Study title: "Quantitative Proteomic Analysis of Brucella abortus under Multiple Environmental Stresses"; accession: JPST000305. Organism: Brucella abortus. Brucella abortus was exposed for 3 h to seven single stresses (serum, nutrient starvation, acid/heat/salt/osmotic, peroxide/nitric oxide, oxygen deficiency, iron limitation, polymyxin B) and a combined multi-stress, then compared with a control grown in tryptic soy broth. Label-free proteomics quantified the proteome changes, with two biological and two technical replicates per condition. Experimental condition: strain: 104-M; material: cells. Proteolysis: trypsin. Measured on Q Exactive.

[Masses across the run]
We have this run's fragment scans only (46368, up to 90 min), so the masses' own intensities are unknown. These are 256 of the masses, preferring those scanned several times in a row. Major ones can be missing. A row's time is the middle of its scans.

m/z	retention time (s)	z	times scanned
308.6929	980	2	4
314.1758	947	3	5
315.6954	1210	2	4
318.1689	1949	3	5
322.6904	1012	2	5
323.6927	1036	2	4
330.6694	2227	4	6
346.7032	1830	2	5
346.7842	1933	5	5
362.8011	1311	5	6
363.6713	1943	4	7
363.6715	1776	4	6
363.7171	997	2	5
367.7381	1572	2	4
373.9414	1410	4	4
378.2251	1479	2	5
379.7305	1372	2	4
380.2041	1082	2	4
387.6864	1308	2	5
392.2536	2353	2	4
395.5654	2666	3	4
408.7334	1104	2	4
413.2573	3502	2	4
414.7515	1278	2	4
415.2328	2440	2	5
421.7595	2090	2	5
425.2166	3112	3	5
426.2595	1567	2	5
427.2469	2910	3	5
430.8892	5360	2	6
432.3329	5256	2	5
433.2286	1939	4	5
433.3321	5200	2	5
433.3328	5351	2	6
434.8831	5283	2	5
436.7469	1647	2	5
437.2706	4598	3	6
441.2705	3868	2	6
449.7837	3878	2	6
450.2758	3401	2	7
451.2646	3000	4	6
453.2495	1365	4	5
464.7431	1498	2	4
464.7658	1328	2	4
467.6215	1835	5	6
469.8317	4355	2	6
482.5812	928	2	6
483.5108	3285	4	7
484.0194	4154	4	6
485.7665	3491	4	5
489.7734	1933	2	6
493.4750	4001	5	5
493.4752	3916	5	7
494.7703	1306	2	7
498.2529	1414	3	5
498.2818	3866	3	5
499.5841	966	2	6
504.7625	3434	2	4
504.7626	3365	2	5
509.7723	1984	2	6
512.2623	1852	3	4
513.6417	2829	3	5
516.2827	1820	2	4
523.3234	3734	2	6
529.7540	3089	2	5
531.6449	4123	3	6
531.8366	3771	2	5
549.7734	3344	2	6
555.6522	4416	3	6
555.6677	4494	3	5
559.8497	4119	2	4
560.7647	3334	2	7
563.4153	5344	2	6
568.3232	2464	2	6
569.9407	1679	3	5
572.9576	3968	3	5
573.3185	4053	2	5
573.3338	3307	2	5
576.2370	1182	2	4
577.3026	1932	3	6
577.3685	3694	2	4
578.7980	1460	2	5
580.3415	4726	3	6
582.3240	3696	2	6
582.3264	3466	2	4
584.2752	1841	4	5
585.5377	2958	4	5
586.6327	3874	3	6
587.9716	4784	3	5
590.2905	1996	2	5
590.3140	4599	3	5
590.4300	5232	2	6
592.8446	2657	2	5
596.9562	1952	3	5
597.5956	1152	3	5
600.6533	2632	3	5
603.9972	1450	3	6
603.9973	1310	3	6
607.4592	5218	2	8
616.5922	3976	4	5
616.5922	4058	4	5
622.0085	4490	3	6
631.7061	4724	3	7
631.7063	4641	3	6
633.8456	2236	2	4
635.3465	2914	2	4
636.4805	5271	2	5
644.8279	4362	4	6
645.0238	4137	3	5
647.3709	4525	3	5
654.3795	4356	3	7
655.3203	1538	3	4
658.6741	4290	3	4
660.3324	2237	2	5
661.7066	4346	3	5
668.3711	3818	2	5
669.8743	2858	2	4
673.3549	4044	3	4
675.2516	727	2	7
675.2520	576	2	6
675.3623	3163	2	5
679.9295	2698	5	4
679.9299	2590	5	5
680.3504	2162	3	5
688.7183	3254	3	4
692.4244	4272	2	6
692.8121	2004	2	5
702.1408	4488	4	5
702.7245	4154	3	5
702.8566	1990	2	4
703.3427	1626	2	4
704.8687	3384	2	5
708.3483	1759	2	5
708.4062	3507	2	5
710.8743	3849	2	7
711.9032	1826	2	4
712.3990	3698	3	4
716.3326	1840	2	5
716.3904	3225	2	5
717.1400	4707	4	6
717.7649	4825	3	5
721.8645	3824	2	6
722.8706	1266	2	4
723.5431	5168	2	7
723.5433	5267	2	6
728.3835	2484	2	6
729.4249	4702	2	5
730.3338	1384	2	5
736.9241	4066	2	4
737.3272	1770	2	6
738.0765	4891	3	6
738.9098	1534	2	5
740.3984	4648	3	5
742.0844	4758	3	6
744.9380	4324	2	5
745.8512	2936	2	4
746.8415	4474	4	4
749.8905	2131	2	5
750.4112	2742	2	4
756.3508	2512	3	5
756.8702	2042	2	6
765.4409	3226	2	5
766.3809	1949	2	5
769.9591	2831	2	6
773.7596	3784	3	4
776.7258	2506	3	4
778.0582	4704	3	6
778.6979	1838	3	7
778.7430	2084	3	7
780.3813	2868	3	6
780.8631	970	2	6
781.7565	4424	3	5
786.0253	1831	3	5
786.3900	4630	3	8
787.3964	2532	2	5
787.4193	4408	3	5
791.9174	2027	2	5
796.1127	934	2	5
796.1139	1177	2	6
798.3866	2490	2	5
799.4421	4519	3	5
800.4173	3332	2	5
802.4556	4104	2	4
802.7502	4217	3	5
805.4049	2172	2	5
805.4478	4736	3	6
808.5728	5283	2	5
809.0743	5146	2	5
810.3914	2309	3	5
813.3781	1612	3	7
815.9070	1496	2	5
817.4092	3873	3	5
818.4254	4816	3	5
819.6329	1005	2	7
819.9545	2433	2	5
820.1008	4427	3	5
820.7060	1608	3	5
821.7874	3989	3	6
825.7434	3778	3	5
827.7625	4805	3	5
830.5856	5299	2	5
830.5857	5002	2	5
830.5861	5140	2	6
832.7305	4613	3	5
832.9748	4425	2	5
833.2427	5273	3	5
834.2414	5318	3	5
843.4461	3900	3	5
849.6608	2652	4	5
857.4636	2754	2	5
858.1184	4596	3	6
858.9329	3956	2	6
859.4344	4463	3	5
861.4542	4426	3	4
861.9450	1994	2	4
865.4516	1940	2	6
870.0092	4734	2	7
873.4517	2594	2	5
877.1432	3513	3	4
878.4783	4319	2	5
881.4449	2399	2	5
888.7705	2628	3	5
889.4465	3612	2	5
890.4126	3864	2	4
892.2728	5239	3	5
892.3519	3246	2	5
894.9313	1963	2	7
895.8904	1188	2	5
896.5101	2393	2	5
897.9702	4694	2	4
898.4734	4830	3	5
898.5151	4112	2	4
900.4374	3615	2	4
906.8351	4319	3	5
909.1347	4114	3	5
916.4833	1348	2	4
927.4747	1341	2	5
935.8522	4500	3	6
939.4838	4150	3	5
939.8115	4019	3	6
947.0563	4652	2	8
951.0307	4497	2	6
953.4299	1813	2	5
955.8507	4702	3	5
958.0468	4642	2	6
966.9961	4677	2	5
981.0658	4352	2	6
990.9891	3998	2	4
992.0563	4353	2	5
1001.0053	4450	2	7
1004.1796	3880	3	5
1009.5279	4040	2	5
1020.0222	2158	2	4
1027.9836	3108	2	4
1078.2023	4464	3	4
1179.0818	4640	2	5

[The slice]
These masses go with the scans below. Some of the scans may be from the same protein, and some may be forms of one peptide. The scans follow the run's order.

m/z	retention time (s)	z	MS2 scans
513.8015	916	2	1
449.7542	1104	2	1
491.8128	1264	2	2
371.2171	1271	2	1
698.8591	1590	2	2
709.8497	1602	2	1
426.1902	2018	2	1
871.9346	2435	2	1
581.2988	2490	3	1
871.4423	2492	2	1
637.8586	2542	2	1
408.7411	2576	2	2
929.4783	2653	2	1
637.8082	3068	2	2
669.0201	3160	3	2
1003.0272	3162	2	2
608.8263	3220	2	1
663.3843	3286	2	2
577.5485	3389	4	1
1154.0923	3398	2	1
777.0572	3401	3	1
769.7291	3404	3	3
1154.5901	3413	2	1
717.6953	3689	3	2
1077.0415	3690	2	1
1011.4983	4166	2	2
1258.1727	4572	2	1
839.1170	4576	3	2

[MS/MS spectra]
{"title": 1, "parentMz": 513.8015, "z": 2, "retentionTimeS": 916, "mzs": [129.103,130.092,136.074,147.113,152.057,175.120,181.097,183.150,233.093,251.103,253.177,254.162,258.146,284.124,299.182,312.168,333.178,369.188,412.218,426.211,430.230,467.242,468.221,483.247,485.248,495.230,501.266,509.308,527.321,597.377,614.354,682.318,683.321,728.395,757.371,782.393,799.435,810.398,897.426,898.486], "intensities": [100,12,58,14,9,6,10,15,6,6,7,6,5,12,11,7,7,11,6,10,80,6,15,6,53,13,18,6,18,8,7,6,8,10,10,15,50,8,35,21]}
Plausible peptides:
* KVANIAPGEK, probability 99%
Source protein: Probable periplasmic serine endoprotease DegP-like (htrA, P0C114)
Peak annotations:
ion	m/z
y1-H2O	129.103
y1	147.113
y2-H2O	258.146
internal PGE	284.124
y3	333.178
y4-H2O	412.218
y4	430.230
y5	501.266
b5-NH3	509.308
b6	597.377
y6	614.354
y7	728.395
y8	799.435

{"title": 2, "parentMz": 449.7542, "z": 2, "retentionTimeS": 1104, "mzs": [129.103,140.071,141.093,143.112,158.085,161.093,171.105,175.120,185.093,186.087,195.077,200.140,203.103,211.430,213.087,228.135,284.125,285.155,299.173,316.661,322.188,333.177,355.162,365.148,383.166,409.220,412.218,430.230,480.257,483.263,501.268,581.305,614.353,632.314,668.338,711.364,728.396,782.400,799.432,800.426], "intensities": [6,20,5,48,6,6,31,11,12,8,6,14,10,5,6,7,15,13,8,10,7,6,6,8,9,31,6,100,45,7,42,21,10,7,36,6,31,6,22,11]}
Relative to scan 1, this peptide measures about 128.09 Da lighter. Shared peaks include that scan's y3, y4, y5, y6, y7 and y8.
Plausible peptides:
* VANIAPGEK, probability 99%
Source protein: Probable periplasmic serine endoprotease DegP-like (htrA, P0C114)
Peak annotations:
ion	m/z
y1-H2O	129.103
internal PGE	284.125
b3	285.155
internal ANI	299.173
y3	333.177
internal APGE	355.162
y4-H2O	412.218
y4	430.230
y5	501.268
y6	614.353
y7-NH3	711.364
y7	728.396
y8-NH3	782.400
y8	799.432
Probably co-isolated: ETSTASFR/2 at m/z 449.72, with y1 175.120, y2 322.188, y3 409.220, y4 480.257, y5 581.305, y6 668.338

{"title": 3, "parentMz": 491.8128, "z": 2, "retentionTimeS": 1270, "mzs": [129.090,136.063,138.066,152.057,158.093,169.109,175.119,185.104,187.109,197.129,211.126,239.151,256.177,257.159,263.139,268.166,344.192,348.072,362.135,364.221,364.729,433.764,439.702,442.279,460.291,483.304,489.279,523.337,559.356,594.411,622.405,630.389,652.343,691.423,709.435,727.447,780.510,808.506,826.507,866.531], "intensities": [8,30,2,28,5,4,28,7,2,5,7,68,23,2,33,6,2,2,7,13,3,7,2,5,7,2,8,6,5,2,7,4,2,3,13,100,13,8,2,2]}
Plausible peptides:
* VRPAVVSVR, probability 99%
Source protein: Probable periplasmic serine endoprotease DegP-like (htrA, P0C114)
Peak annotations:
ion	m/z
y1-NH3	158.093
y1	175.119
internal VS	187.109
b2-NH3	239.151
b2	256.177
y2-NH3	257.159
internal PAV	268.166
y3-NH3	344.192
y8-NH3++	433.764
y8++	442.279
y4	460.291
precursor-NH3++	483.304
b5	523.337
y5	559.356
a6	594.411
b6	622.405
y6	630.389
b7-H2O	691.423
b7	709.435
y7	727.447
a8	780.510
b8	808.506
y8-NH3	866.531

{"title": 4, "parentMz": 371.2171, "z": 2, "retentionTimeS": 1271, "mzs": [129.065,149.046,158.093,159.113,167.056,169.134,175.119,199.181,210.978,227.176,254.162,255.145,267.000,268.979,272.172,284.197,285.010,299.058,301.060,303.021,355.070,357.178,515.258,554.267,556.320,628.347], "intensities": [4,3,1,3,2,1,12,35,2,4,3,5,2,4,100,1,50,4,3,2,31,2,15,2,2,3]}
Plausible peptides:
* LIGADPR, probability 99%
Source protein: Probable periplasmic serine endoprotease DegP-like (htrA, P0C114)
Peak annotations:
ion	m/z
internal GA	129.065
y1-NH3	158.093
y1	175.119
a2	199.181
b2	227.176
y2-H2O	254.162
y2-NH3	255.145
y2	272.172
b3	284.197
internal IGAD	357.178
y5	515.258
y6	628.347

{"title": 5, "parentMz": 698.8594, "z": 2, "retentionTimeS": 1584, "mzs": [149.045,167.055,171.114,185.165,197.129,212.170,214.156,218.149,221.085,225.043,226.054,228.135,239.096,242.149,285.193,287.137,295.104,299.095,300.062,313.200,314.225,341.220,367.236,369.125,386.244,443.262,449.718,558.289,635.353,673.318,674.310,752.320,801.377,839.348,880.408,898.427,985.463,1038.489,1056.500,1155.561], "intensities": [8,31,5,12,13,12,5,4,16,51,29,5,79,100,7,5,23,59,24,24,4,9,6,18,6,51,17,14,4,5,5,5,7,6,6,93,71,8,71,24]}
Plausible peptides:
* GAIVASPQDDGPAAK, probability 99%
Source protein: Probable periplasmic serine endoprotease DegP-like (htrA, P0C114)
Peak annotations:
ion	m/z
internal VA	171.114
a3	214.156
y2	218.149
b3	242.149
b4	341.220
y4	386.244
y5	443.262
y9++	449.718
y6	558.289
y7	673.318
y8	801.377
y9	898.427
y10	985.463
y11-H2O	1038.489
y11	1056.500
y12	1155.561

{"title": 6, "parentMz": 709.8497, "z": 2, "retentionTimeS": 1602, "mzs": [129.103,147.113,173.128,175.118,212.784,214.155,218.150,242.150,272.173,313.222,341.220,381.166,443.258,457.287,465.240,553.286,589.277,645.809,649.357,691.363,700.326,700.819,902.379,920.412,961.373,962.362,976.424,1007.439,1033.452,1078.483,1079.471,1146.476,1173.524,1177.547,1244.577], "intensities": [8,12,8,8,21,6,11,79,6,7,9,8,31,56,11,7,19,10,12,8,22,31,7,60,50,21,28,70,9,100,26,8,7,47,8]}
Relative to scan 5, the neutral mass is about 21.98 Da heavier. Recurring here: scan 5's b3, b4, y2 and y5. Shifted by that mass: scan 5's y9 to 920.412, y10 to 1007.439, y11 to 1078.483, y12 to 1177.547.
Plausible peptides:
* GAIVASPQDDGPAAK and a sodium ion in place of a proton (+21.982 Da), position not fixed by the fragments, probability 90%
Source protein: Probable periplasmic serine endoprotease DegP-like (htrA, P0C114)
Peak annotations:
ion	m/z
y1-H2O	129.103
y1	147.113
a3	214.155
y2	218.150
b3	242.150
a4	313.222
b4	341.220
y5	443.258
y12++	589.277
y13++	645.809
y9	920.412
b10	976.424
y10	1007.439
b11	1033.452
y11	1078.483
y12	1177.547

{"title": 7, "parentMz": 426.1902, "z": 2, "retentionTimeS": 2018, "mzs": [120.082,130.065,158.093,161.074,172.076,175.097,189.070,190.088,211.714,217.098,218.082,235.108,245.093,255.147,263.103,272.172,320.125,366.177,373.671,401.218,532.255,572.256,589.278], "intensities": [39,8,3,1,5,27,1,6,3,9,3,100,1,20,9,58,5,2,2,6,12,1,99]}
Plausible peptides:
* DFGMEPR, probability 99%
Source protein: Probable periplasmic serine endoprotease DegP-like (htrA, P0C114)
Peak annotations:
ion	m/z
F immonium	120.082
y1-NH3	158.093
internal GM-CO	161.074
internal GM	189.070
a2	235.108
b2-H2O	245.093
y2-NH3	255.147
b2	263.103
y2	272.172
b3	320.125
y3	401.218
y4	532.255
y5-NH3	572.256
y5	589.278

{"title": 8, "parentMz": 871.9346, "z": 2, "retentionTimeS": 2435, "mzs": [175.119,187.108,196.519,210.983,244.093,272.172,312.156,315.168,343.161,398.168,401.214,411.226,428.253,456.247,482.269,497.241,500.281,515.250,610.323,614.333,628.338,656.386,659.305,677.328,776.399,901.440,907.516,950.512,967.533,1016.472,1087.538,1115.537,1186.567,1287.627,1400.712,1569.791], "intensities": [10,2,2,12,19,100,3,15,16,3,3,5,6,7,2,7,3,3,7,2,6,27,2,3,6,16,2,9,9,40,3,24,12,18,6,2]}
Plausible peptides:
* AGDVITAVN[Deamidated]GETVQDPR, probability 99%
Source protein: Probable periplasmic serine endoprotease DegP-like (htrA, P0C114)
Peak annotations:
ion	m/z
y1	175.119
b3	244.093
y2	272.172
a4	315.168
b4	343.161
a5	428.253
b5	456.247
y4-H2O	497.241
y4	515.250
b7-H2O	610.323
y5	614.333
b7	628.338
y8	901.440
y9	1016.472
y10	1115.537
y11	1186.567
y12	1287.627
y13	1400.712

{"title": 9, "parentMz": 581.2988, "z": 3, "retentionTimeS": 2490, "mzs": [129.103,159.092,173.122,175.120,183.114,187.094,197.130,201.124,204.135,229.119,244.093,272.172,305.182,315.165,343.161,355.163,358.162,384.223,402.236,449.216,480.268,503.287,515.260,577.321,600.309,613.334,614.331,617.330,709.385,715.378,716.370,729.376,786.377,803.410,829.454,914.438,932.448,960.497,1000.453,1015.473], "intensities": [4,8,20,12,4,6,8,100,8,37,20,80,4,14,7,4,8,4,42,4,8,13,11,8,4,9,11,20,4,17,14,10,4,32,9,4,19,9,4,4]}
Compared with scan 8, the neutral mass is about 0.98 Da lighter. Recurring here: scan 8's b3, b4, y1, y2, y4 and y5. Moved by the same mass: that scan's y9 to 1015.473.
Plausible peptides:
* AGDVITAVNGETVQDPR, probability 99%
Source protein: Probable periplasmic serine endoprotease DegP-like (htrA, P0C114)
Peak annotations:
ion	m/z
y1	175.120
b3	244.093
y2	272.172
a4	315.165
b4	343.161
y4	515.260
y5	614.331
b8-H2O	709.385
y6	715.378
y9	1015.473

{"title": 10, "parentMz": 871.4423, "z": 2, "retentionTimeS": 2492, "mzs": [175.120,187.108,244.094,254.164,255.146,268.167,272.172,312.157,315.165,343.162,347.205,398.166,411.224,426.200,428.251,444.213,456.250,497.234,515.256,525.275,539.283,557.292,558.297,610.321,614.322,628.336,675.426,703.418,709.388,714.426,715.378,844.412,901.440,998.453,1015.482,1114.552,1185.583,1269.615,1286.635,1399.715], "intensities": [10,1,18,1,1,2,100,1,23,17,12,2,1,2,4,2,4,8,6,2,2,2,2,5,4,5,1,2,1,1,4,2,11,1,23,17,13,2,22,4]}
Same neutral mass as scan 9, in a different charge state and at about the same time. Shared peaks include that scan's b3, b4, y1, y2, y4, y5, y6 and y9.
Plausible peptides:
* AGDVITAVNGETVQDPR, probability 99%
Source protein: Probable periplasmic serine endoprotease DegP-like (htrA, P0C114)
Peak annotations:
ion	m/z
y1	175.120
b3	244.094
y2-H2O	254.164
y2-NH3	255.146
y2	272.172
a4	315.165
b4	343.162
a5	428.251
internal TVQD	444.213
b5	456.250
y4	515.256
b6-H2O	539.283
b6	557.292
b7-H2O	610.321
y5	614.322
b7	628.336
b8-H2O	709.388
y6	715.378
y7	844.412
y8	901.440
y9-NH3	998.453
y9	1015.482
y10	1114.552
y11	1185.583
y12-NH3	1269.615
y12	1286.635
y13	1399.715

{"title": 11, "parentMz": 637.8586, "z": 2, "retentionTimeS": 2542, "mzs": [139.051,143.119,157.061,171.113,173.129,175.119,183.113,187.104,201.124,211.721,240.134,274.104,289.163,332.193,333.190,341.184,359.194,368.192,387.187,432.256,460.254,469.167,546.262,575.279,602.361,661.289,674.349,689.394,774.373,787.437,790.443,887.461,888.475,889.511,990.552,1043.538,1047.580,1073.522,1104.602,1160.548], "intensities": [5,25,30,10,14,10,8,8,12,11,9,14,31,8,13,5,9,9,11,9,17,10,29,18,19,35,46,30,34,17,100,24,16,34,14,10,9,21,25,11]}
Plausible peptides:
* GLGGTVTSGIVSAR, probability 99%
Source protein: Probable periplasmic serine endoprotease DegP-like (htrA, P0C114)
Peak annotations:
ion	m/z
a2	143.119
b2	171.113
y1	175.119
y3	333.190
internal GTVT	359.194
b5-H2O	368.192
y4	432.256
y6	602.361
y7	689.394
y8	790.443
y9	889.511
y10	990.552
y11	1047.580
y12	1104.602

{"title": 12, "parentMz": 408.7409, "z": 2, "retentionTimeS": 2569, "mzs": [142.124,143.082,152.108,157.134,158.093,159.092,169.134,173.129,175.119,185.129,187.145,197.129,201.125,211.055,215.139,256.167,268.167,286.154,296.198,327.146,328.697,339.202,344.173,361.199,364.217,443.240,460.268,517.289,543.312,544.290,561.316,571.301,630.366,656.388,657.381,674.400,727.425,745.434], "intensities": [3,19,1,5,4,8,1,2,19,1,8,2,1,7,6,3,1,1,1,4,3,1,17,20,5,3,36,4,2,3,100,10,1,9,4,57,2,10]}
Plausible peptides:
* AALTVWR, probability 99%
Source protein: Probable periplasmic serine endoprotease DegP-like (htrA, P0C114)
Peak annotations:
ion	m/z
b2	143.082
internal AL-CO	157.134
y1-NH3	158.093
W immonium	159.092
internal TV-CO	173.129
y1	175.119
internal AL	185.129
internal LT-CO	187.145
internal LT-H2O	197.129
internal TV	201.125
internal LT	215.139
b3	256.167
internal VW	286.154
y5-H2O++	328.697
b4-H2O	339.202
y2-NH3	344.173
y2	361.199
y6-H2O++	364.217
y3-NH3	443.240
y3	460.268
y4-NH3	544.290
y4	561.316
y5-H2O	656.388
y5	674.400
y6-H2O	727.425
y6	745.434

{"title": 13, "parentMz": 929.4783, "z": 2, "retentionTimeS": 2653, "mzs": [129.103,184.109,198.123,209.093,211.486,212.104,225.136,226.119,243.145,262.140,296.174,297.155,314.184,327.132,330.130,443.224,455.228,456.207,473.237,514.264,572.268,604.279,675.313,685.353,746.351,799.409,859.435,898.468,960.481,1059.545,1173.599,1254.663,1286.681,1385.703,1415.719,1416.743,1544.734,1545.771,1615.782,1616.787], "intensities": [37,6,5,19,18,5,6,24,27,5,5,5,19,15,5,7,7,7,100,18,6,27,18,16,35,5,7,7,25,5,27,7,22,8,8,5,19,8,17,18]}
Plausible peptides:
* NKAEEINVTIAAMPNDK, probability 99%
Source protein: Probable periplasmic serine endoprotease DegP-like (htrA, P0C114)
Peak annotations:
ion	m/z
y1-H2O	129.103
internal PN-CO	184.109
internal PN	212.104
b2-H2O	225.136
b2-NH3	226.119
b2	243.145
y2	262.140
b3-H2O	296.174
b3-NH3	297.155
b3	314.184
internal PND	327.132
internal AEE	330.130
b4	443.224
y4-H2O	455.228
y4-NH3	456.207
y4	473.237
b5	572.268
y5	604.279
y6	675.313
b6	685.353
y7	746.351
y8	859.435
b8	898.468
y9	960.481
y10	1059.545
y11	1173.599
b12	1254.663
y12	1286.681
b13	1385.703
y13	1415.719
y15	1615.782
y15 13C	1616.787

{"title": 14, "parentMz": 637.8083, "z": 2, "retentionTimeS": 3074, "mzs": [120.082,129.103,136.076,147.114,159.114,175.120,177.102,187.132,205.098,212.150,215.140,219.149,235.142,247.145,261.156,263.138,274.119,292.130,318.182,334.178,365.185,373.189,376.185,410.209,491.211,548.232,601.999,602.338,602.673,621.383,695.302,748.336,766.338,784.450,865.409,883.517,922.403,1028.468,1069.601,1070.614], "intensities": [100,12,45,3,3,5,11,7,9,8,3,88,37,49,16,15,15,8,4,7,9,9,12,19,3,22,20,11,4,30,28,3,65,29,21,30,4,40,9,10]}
Plausible peptides:
* FVYVAFGDDNK, probability 99%
Source protein: Probable periplasmic serine endoprotease DegP-like (htrA, P0C114)
Peak annotations:
ion	m/z
F immonium	120.082
y1-H2O	129.103
Y immonium	136.076
y1	147.114
internal FG-CO	177.102
internal FG	205.098
a2	219.149
b2	247.145
y2	261.156
internal VY	263.138
internal VAF	318.182
internal YVA	334.178
y3	376.185
b3	410.209
y4	491.211
y5	548.232
y6	695.302
y7-H2O	748.336
y7	766.338
y8	865.409
y9	1028.468

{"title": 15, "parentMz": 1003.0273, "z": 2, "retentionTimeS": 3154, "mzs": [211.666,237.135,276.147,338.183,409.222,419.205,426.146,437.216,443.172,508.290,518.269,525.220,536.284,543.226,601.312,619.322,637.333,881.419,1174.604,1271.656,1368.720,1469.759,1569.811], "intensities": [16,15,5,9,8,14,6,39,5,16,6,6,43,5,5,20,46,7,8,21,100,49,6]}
Plausible peptides:
* EAVHVTPPPQAGFADLVEK, probability 90%
Source protein: Probable periplasmic serine endoprotease DegP-like (htrA, P0C114)
Peak annotations:
ion	m/z
internal VH	237.135
internal HVT	338.183
a4	409.222
b4-H2O	419.205
b4	437.216
a5	508.290
b5-H2O	518.269
b5	536.284
b6-H2O	619.322
b6	637.333
y11	1174.604
y12	1271.656
y13	1368.720
y14	1469.759

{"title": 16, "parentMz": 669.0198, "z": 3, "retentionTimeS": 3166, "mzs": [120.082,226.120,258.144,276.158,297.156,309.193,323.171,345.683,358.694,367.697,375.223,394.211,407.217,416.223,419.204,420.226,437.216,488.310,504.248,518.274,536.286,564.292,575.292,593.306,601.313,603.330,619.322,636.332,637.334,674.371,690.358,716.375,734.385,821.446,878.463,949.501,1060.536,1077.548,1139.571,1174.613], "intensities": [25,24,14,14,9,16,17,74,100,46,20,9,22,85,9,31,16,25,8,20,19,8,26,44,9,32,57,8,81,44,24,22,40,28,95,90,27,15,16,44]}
Same neutral mass as scan 15, at another charge and at about the same time. The peaks in common include scan 15's b4, b5, b6 and y11.
Plausible peptides:
* EAVHVTPPPQAGFADLVEK, probability 99%
Source protein: Probable periplasmic serine endoprotease DegP-like (htrA, P0C114)
Peak annotations:
ion	m/z
F immonium	120.082
internal PQ	226.120
y2-H2O	258.144
y2	276.158
internal PQA	297.156
internal PPQ	323.171
b7-H2O++	358.694
b7++	367.697
y3	375.223
internal PPQA	394.211
b8-H2O++	407.217
b8++	416.223
b4-H2O	419.204
internal PPPQ	420.226
b4	437.216
y4	488.310
b5-H2O	518.274
b5	536.286
b11++	564.292
y5	603.330
b6-H2O	619.322
y12++	636.332
b6	637.334
y6	674.371
b7-H2O	716.375
b7	734.385
y7	821.446
y8	878.463
y9	949.501
y10-NH3	1060.536
y10	1077.548
y11	1174.613

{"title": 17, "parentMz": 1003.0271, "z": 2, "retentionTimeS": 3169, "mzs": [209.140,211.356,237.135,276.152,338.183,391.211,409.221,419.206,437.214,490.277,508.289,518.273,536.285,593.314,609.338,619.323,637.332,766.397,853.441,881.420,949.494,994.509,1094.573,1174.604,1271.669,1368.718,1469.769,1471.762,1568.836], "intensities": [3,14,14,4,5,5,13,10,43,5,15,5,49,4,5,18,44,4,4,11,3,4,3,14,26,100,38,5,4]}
Same precursor as scan 15 and at about the same time. Recurring here: that scan's b4, b5, b6, y11, y12, y13 and y14.
Plausible peptides:
* EAVHVTPPPQAGFADLVEK, probability 90%
Source protein: Probable periplasmic serine endoprotease DegP-like (htrA, P0C114)
Peak annotations:
ion	m/z
internal VH-CO	209.140
internal VH	237.135
y2	276.152
internal HVT	338.183
a4	409.221
b4-H2O	419.206
b4	437.214
a5	508.289
b5-H2O	518.273
b5	536.285
a6	609.338
b6-H2O	619.323
b6	637.332
y16++	853.441
y9	949.494
precursor-NH3++	994.509
y11	1174.604
y12	1271.669
y13	1368.718
y14	1469.769
y15	1568.836

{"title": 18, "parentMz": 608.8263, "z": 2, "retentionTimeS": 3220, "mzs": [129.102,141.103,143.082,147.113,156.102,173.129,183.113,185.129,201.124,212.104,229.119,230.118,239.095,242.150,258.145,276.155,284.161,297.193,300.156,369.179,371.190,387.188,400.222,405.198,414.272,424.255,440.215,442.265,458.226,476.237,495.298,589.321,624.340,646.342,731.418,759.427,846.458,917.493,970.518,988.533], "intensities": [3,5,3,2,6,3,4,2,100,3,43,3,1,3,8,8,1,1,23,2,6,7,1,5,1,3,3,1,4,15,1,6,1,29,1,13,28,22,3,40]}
Plausible peptides:
* DIAASLGLAEEK, probability 99%
Source protein: Probable periplasmic serine endoprotease DegP-like (htrA, P0C114)
Peak annotations:
ion	m/z
y1-H2O	129.102
internal AA	143.082
y1	147.113
internal IA	185.129
a2	201.124
b2	229.119
internal GLA	242.150
y2-H2O	258.145
y2	276.155
b3	300.156
b4	371.190
y3-H2O	387.188
y3	405.198
b5-H2O	440.215
b5	458.226
y4	476.237
y5	589.321
y6	646.342
y7	759.427
y8	846.458
y9	917.493
y10-H2O	970.518
y10	988.533

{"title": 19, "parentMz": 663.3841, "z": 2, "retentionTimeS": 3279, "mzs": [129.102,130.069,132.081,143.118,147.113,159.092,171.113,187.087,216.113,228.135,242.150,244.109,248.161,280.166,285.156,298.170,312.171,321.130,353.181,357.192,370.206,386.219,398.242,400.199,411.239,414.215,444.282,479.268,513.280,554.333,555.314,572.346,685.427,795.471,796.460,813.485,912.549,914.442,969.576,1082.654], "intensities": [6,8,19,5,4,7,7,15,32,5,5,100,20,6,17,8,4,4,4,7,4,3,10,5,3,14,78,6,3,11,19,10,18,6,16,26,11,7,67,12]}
Plausible peptides:
* GWIGVQIQPVTK, probability 99%
Source protein: Probable periplasmic serine endoprotease DegP-like (htrA, P0C114)
Peak annotations:
ion	m/z
y1-H2O	129.102
internal IG-CO	143.118
y1	147.113
W immonium	159.092
internal IG	171.113
a2	216.113
internal VQ	228.135
internal QI	242.150
b2	244.109
y2	248.161
internal GVQ	285.156
b3	357.192
a4	386.219
y7-H2O++	398.242
b4	414.215
y4	444.282
b5	513.280
y5-H2O	554.333
y5-NH3	555.314
y5	572.346
y6	685.427
y7-H2O	795.471
y7-NH3	796.460
y7	813.485
y8	912.549
y9	969.576
y10	1082.654

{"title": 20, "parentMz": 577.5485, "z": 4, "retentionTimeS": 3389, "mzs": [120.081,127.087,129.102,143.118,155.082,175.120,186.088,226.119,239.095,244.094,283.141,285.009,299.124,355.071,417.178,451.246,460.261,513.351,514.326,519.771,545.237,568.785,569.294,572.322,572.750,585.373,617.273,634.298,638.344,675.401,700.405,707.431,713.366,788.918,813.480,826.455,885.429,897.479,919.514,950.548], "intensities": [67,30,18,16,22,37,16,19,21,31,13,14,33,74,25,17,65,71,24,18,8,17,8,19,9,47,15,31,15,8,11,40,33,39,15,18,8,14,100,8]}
Plausible peptides:
* GPQFFGPPGFDQLPDGHPLKR, probability 99%
Source protein: Probable periplasmic serine endoprotease DegP-like (htrA, P0C114)
Peak annotations:
ion	m/z
F immonium	120.081
a2	127.087
b2	155.082
y1	175.120
internal PQ	226.119
internal DQ	244.094
b3	283.141
internal PGFD	417.178
y8++	460.261
y4	513.351
internal PGFDQ	545.237
y10-NH3++	572.322
b6-NH3	617.273
b6	634.298
y11++	638.344
y6	707.431
y14++	788.918
b9	885.429
y8	919.514

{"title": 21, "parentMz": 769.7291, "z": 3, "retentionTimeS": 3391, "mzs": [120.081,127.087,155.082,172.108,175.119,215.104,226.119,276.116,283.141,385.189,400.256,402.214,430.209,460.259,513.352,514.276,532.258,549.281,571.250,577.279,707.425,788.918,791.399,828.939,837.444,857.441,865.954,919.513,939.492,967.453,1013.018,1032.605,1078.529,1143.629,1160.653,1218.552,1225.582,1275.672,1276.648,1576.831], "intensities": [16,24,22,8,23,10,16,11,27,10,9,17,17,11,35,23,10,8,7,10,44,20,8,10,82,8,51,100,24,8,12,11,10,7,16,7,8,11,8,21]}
Same neutral mass as scan 20, in a different charge state and at about the same time. The peaks in common include scan 20's b2, b3, y1, y4, y6, y8, y8++ and y14++.
Plausible peptides:
* GPQFFGPPGFDQLPDGHPLKR, probability 99%
Source protein: Probable periplasmic serine endoprotease DegP-like (htrA, P0C114)
Peak annotations:
ion	m/z
F immonium	120.081
a2	127.087
b2	155.082
y1	175.119
internal PQ	226.119
b3	283.141
a4	402.214
b4	430.209
y8++	460.259
y4	513.352
a5	549.281
b5	577.279
y6	707.425
y14++	788.918
y15-NH3++	828.939
y15++	837.444
y16-NH3++	857.441
y16++	865.954
y8	919.513
y17++	939.492
y18++	1013.018
y9	1032.605
y10-NH3	1143.629
y10	1160.653
y11	1275.672
y14	1576.831

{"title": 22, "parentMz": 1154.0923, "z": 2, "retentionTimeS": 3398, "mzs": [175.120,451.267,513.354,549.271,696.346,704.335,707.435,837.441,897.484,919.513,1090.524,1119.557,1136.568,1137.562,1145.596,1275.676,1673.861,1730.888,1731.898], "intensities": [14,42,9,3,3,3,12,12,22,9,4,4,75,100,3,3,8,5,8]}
Same neutral mass as scan 21, at another charge and at about the same time. The peaks in common include scan 21's y1, y4, y6, y8, y11 and y15++.
Plausible peptides:
* GPQFFGPPGFDQLPDGHPLKR, probability 90%
Source protein: Probable periplasmic serine endoprotease DegP-like (htrA, P0C114)
Peak annotations:
ion	m/z
y1	175.120
y4	513.354
y6	707.435
y15++	837.441
y8	919.513
precursor-NH3++	1145.596
y11	1275.676
y15	1673.861
y16	1730.888
y16 13C	1731.898

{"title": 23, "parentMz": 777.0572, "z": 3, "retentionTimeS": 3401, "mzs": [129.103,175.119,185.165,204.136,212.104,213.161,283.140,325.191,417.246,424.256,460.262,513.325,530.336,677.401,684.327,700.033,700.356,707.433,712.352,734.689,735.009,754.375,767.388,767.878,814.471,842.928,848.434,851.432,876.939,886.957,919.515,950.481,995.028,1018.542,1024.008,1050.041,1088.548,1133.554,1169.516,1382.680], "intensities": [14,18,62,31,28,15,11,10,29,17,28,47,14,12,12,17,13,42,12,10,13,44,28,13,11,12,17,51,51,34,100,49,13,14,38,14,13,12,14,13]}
Plausible peptides:
* GPQFFGPPGFDQLPDGHPLKR, carrying a sodium ion in place of a proton (+21.982 Da) at an undetermined site, probability 40%
Source protein: Probable periplasmic serine endoprotease DegP-like (htrA, P0C114), if the peptide is right
Peak annotations:
ion	m/z
y1	175.119
b3	283.140
y8++	460.262
y6	707.433
y15++	848.434
y16++	876.939
y8	919.515
y17++	950.481
y18++	1024.008
b11	1169.516

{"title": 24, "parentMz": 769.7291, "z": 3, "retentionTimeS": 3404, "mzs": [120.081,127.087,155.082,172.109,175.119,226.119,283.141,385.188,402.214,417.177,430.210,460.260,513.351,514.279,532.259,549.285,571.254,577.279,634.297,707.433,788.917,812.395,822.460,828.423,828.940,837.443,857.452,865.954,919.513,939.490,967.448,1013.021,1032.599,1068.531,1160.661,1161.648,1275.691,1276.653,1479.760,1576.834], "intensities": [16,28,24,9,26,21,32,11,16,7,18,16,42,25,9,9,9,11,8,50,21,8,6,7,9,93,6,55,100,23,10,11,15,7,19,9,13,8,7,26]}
Same precursor as scan 21 and at about the same time. The peaks in common include that scan's y10, y11, y14, y14++, y15++, y16++, y17++ and y18++.
Plausible peptides:
* GPQFFGPPGFDQLPDGHPLKR, probability 99%
Source protein: Probable periplasmic serine endoprotease DegP-like (htrA, P0C114)
Peak annotations:
ion	m/z
F immonium	120.081
a2	127.087
b2	155.082
y1	175.119
internal PQ	226.119
b3	283.141
a4	402.214
internal PGFD	417.177
b4	430.210
y8++	460.260
y4	513.351
a5	549.285
b5	577.279
b6	634.297
y6	707.433
y14++	788.917
y7	822.460
y15++	837.443
y16++	865.954
y8	919.513
y17++	939.490
y18++	1013.021
y9	1032.599
y19-NH3++	1068.531
y10	1160.661
y11	1275.691
y14	1576.834

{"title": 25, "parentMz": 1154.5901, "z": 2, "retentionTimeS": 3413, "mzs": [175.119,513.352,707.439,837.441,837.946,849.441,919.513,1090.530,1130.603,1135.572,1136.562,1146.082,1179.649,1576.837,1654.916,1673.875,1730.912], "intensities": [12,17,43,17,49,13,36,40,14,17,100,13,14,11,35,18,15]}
Plausible peptides:
* GPQFFGPPGFDQLPDGHPLKR at M+1, probability 90%
Source protein: Probable periplasmic serine endoprotease DegP-like (htrA, P0C114)
Peak annotations:
ion	m/z
y1	175.119
y4	513.352
y6	707.439
y15++	837.441
y15++ 13C	837.946
y8	919.513
y14	1576.837
y15	1673.875
y16	1730.912

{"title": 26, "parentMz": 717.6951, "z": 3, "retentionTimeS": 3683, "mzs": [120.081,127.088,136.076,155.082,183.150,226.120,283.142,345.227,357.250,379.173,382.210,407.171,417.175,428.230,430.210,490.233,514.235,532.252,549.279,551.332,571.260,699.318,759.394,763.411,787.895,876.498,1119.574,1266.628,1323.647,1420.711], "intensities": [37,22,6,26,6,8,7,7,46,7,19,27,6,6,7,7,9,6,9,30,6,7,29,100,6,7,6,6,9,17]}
Against scan 20, the neutral mass is about 156.10 Da lighter. Recurring here: that scan's b2 and b3. Shifted by that mass, divided by the ion's charge: that scan's y4 to 357.250 (y3 here), y6 to 551.332 (y5 here), y8 to 763.411 (y7 here), y8++ to 382.210 (y7++ here).
Plausible peptides:
* GPQFFGPPGFDQLPDGHPLK, probability 99%
Source protein: Probable periplasmic serine endoprotease DegP-like (htrA, P0C114)
Peak annotations:
ion	m/z
F immonium	120.081
a2	127.088
b2	155.082
internal PQ	226.120
b3	283.142
y3	357.250
y7++	382.210
internal PDGH	407.171
internal PGFD	417.175
b4	430.210
internal PPGFD	514.235
y5	551.332
y14++	759.394
y7	763.411
y15++	787.895
y8	876.498
y10	1119.574
y13	1420.711

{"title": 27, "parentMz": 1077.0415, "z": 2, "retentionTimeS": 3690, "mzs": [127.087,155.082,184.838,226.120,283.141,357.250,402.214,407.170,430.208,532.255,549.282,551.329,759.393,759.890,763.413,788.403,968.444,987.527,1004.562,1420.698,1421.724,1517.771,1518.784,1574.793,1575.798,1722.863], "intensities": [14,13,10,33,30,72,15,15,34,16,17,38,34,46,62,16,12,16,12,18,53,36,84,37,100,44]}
Plausible peptides:
* GPQFFGPPGFDQLPDGHPLK at M+2, probability 99%
Source protein: Probable periplasmic serine endoprotease DegP-like (htrA, P0C114)
Peak annotations:
ion	m/z
a2	127.087
b2	155.082
internal PQ	226.120
b3	283.141
y3	357.250
a4	402.214
internal PDGH	407.170
b4	430.208
y5	551.329
y14++	759.393
y14++ 13C	759.890
y7	763.413
y9-NH3	987.527
y9	1004.562
y13	1420.698
y14	1517.771
y14 13C	1518.784
y15	1574.793
y15 13C	1575.798

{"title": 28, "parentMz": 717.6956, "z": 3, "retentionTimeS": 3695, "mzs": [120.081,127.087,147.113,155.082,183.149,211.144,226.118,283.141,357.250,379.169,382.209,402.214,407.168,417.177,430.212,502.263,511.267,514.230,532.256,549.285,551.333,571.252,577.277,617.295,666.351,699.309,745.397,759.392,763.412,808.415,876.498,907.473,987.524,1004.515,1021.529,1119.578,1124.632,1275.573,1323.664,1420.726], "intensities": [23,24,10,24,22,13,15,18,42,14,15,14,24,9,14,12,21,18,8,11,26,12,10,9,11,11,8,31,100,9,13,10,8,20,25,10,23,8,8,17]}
The same precursor as scan 26 and at about the same time. The peaks in common include that scan's y3, y5, y7, y7++, y8, y10, y13 and y14++.
Plausible peptides:
* GPQFFGPPGFDQLPDGHPLK, probability 99%
Source protein: Probable periplasmic serine endoprotease DegP-like (htrA, P0C114)
Peak annotations:
ion	m/z
F immonium	120.081
a2	127.087
y1	147.113
b2	155.082
internal LP-CO	183.149
internal LP	211.144
internal PQ	226.118
b3	283.141
y3	357.250
y7++	382.209
a4	402.214
internal PDGH	407.168
internal PGFD	417.177
b4	430.212
internal PPGFD	514.230
a5	549.285
y5	551.333
b5	577.277
y6	666.351
y7-H2O	745.397
y14++	759.392
y7	763.412
y8	876.498
y9-NH3	987.524
y10	1119.578
b12	1275.573
y12	1323.664
y13	1420.726

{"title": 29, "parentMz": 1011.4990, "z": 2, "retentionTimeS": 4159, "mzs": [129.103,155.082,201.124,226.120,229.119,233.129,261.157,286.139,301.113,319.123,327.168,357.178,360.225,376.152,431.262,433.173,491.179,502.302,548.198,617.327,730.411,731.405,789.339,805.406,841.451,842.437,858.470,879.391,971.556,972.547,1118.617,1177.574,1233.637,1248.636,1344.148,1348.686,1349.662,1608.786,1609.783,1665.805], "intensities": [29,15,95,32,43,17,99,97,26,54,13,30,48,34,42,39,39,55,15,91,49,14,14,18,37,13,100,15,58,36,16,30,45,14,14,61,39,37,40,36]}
Plausible peptides:
* DIGAGPYDDFIQIDAAVNK, probability 99%
Source protein: Probable periplasmic serine endoprotease DegP-like (htrA, P0C114)
Peak annotations:
ion	m/z
y1-H2O	129.103
internal GP	155.082
a2	201.124
internal AGP	226.120
b2	229.119
y2	261.157
b3	286.139
b4	357.178
y3	360.225
internal PYD	376.152
y4	431.262
internal GPYD	433.173
internal PYDD	491.179
y5	502.302
y6	617.327
y7	730.411
b8	789.339
y8-NH3	841.451
y8	858.470
y9	971.556
y10	1118.617
y12	1348.686
y14	1608.786
y14 13C	1609.783
y15	1665.805

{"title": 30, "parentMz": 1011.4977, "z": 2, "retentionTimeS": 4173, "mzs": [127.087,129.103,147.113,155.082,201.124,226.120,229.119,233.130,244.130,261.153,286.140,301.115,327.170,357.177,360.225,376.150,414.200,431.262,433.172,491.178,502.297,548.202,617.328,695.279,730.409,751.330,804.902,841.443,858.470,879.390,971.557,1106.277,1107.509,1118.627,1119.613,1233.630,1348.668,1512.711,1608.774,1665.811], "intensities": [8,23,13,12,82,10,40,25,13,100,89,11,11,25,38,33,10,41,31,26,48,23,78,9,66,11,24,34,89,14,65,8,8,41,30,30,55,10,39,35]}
The same precursor as scan 29 and at about the same time. Shared peaks include that scan's y6, y7, y8, y9, y10, y12, y14 and y15.
Plausible peptides:
* DIGAGPYDDFIQIDAAVNK, probability 99%
Source protein: Probable periplasmic serine endoprotease DegP-like (htrA, P0C114)
Peak annotations:
ion	m/z
internal GP-CO	127.087
y1-H2O	129.103
y1	147.113
internal GP	155.082
a2	201.124
internal AGP	226.120
b2	229.119
y2-NH3	244.130
y2	261.153
b3	286.140
b4	357.177
y3	360.225
internal PYD	376.150
b5	414.200
y4	431.262
internal GPYD	433.172
internal PYDD	491.178
y5	502.297
y6	617.328
y7	730.409
internal PYDDFI	751.330
y14++	804.902
y8-NH3	841.443
y8	858.470
y9	971.557
y10	1118.627
y12	1348.668
y14	1608.774
y15	1665.811

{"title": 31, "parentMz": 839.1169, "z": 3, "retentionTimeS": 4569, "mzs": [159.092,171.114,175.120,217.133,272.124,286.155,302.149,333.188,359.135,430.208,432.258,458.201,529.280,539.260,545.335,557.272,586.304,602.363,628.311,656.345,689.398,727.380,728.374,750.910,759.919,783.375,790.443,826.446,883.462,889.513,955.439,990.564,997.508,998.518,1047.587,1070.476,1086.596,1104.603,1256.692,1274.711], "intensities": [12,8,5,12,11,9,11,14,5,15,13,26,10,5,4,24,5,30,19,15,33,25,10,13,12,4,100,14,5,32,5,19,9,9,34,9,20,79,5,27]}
Against scan 11, this peptide measures about 1240.63 Da heavier. Recurring here: that scan's y4, y6, y7, y8, y9, y10, y11 and y12.
Plausible peptides:
* VGDWVVAVGNPFGLGGTVTSGIVSAR, probability 99%
Source protein: Probable periplasmic serine endoprotease DegP-like (htrA, P0C114)
Peak annotations:
ion	m/z
W immonium	159.092
internal VA	171.114
y1	175.120
b3	272.124
internal WV	286.155
internal PFG	302.149
y3	333.188
internal GDW	359.135
a4	430.208
y4	432.258
b4	458.201
a5	529.280
b5-H2O	539.260
y5	545.335
b5	557.272
y6	602.363
b6	656.345
y7	689.398
b7	727.380
y16-H2O++	750.910
y16++	759.919
y8	790.443
b8	826.446
b9	883.462
y9	889.513
y10	990.564
b10	997.508
b10 13C	998.518
y11	1047.587
y12-H2O	1086.596
y12	1104.603
y14-H2O	1256.692
y14	1274.711

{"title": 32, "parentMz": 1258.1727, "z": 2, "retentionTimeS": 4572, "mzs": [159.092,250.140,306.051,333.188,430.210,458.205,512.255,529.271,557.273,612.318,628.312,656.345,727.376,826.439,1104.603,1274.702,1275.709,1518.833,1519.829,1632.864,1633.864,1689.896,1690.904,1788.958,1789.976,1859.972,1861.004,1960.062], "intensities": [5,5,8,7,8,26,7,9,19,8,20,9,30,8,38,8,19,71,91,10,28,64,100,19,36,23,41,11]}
The same neutral mass as scan 31, in a different charge state and at about the same time. Shared peaks include scan 31's b4, b5, b6, b7, b8, y3, y12 and y14.
Plausible peptides:
* VGDWVVAVGNPFGLGGTVTSGIVSAR, probability 90%
Source protein: Probable periplasmic serine endoprotease DegP-like (htrA, P0C114)
Peak annotations:
ion	m/z
W immonium	159.092
y3	333.188
a4	430.210
b4	458.205
b5	557.273
b6	656.345
b7	727.376
b8	826.439
y12	1104.603
y14	1274.702
y16	1518.833
y16 13C	1519.829
y17	1632.864
y18	1689.896
y18 13C	1690.904
y19	1788.958
y19 13C	1789.976
y20	1859.972

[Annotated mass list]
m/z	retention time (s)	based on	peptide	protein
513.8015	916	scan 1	KVANIAPGEK	htrA
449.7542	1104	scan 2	VANIAPGEK	htrA
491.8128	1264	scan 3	VRPAVVSVR	htrA
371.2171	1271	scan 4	LIGADPR	htrA
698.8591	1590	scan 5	GAIVASPQDDGPAAK	htrA
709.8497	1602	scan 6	GAIVASPQDDGPAAK and a sodium ion in place of a proton (+21.982 Da), position not fixed by the fragments	htrA
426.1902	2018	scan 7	DFGMEPR	htrA
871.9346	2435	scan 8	AGDVITAVN[Deamidated]GETVQDPR	htrA
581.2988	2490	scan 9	AGDVITAVNGETVQDPR	htrA
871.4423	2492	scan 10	AGDVITAVNGETVQDPR	htrA
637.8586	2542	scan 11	GLGGTVTSGIVSAR	htrA
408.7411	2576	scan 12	AALTVWR	htrA
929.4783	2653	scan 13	NKAEEINVTIAAMPNDK	htrA
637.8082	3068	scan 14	FVYVAFGDDNK	htrA
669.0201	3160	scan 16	EAVHVTPPPQAGFADLVEK	htrA
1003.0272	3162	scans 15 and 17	EAVHVTPPPQAGFADLVEK	htrA
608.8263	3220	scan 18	DIAASLGLAEEK	htrA
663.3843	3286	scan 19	GWIGVQIQPVTK	htrA
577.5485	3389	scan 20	GPQFFGPPGFDQLPDGHPLKR	htrA
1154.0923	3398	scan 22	GPQFFGPPGFDQLPDGHPLKR	htrA
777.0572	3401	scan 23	GPQFFGPPGFDQLPDGHPLKR with a sodium ion in place of a proton (+21.982 Da); the site is not settled (only a guess)	htrA, if the peptide is right
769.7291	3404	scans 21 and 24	GPQFFGPPGFDQLPDGHPLKR	htrA
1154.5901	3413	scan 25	GPQFFGPPGFDQLPDGHPLKR at M+1	htrA
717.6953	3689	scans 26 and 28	GPQFFGPPGFDQLPDGHPLK	htrA
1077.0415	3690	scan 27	GPQFFGPPGFDQLPDGHPLK at M+2	htrA
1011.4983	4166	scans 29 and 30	DIGAGPYDDFIQIDAAVNK	htrA
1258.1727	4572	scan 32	VGDWVVAVGNPFGLGGTVTSGIVSAR	htrA
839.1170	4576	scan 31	VGDWVVAVGNPFGLGGTVTSGIVSAR	htrA

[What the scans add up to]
- Scans 1, 2, 3, 4, 5, 6, 7, 8, 9, 10, 11, 12, 13, 14, 15, 16, 17, 18, 19, 20, 21, 22, 24, 25, 26, 27, 28, 29, 30, 31 and 32: 18 peptides of Probable periplasmic serine endoprotease DegP-like (htrA, P0C114). These scans cover residues 41-68, 80-100, 104-110, 174-180, 195-205, 208-233, 236-254, 310-348, 353-369, 374-390 and 392-408 of its 513 residues. Scan 23 may belong here too.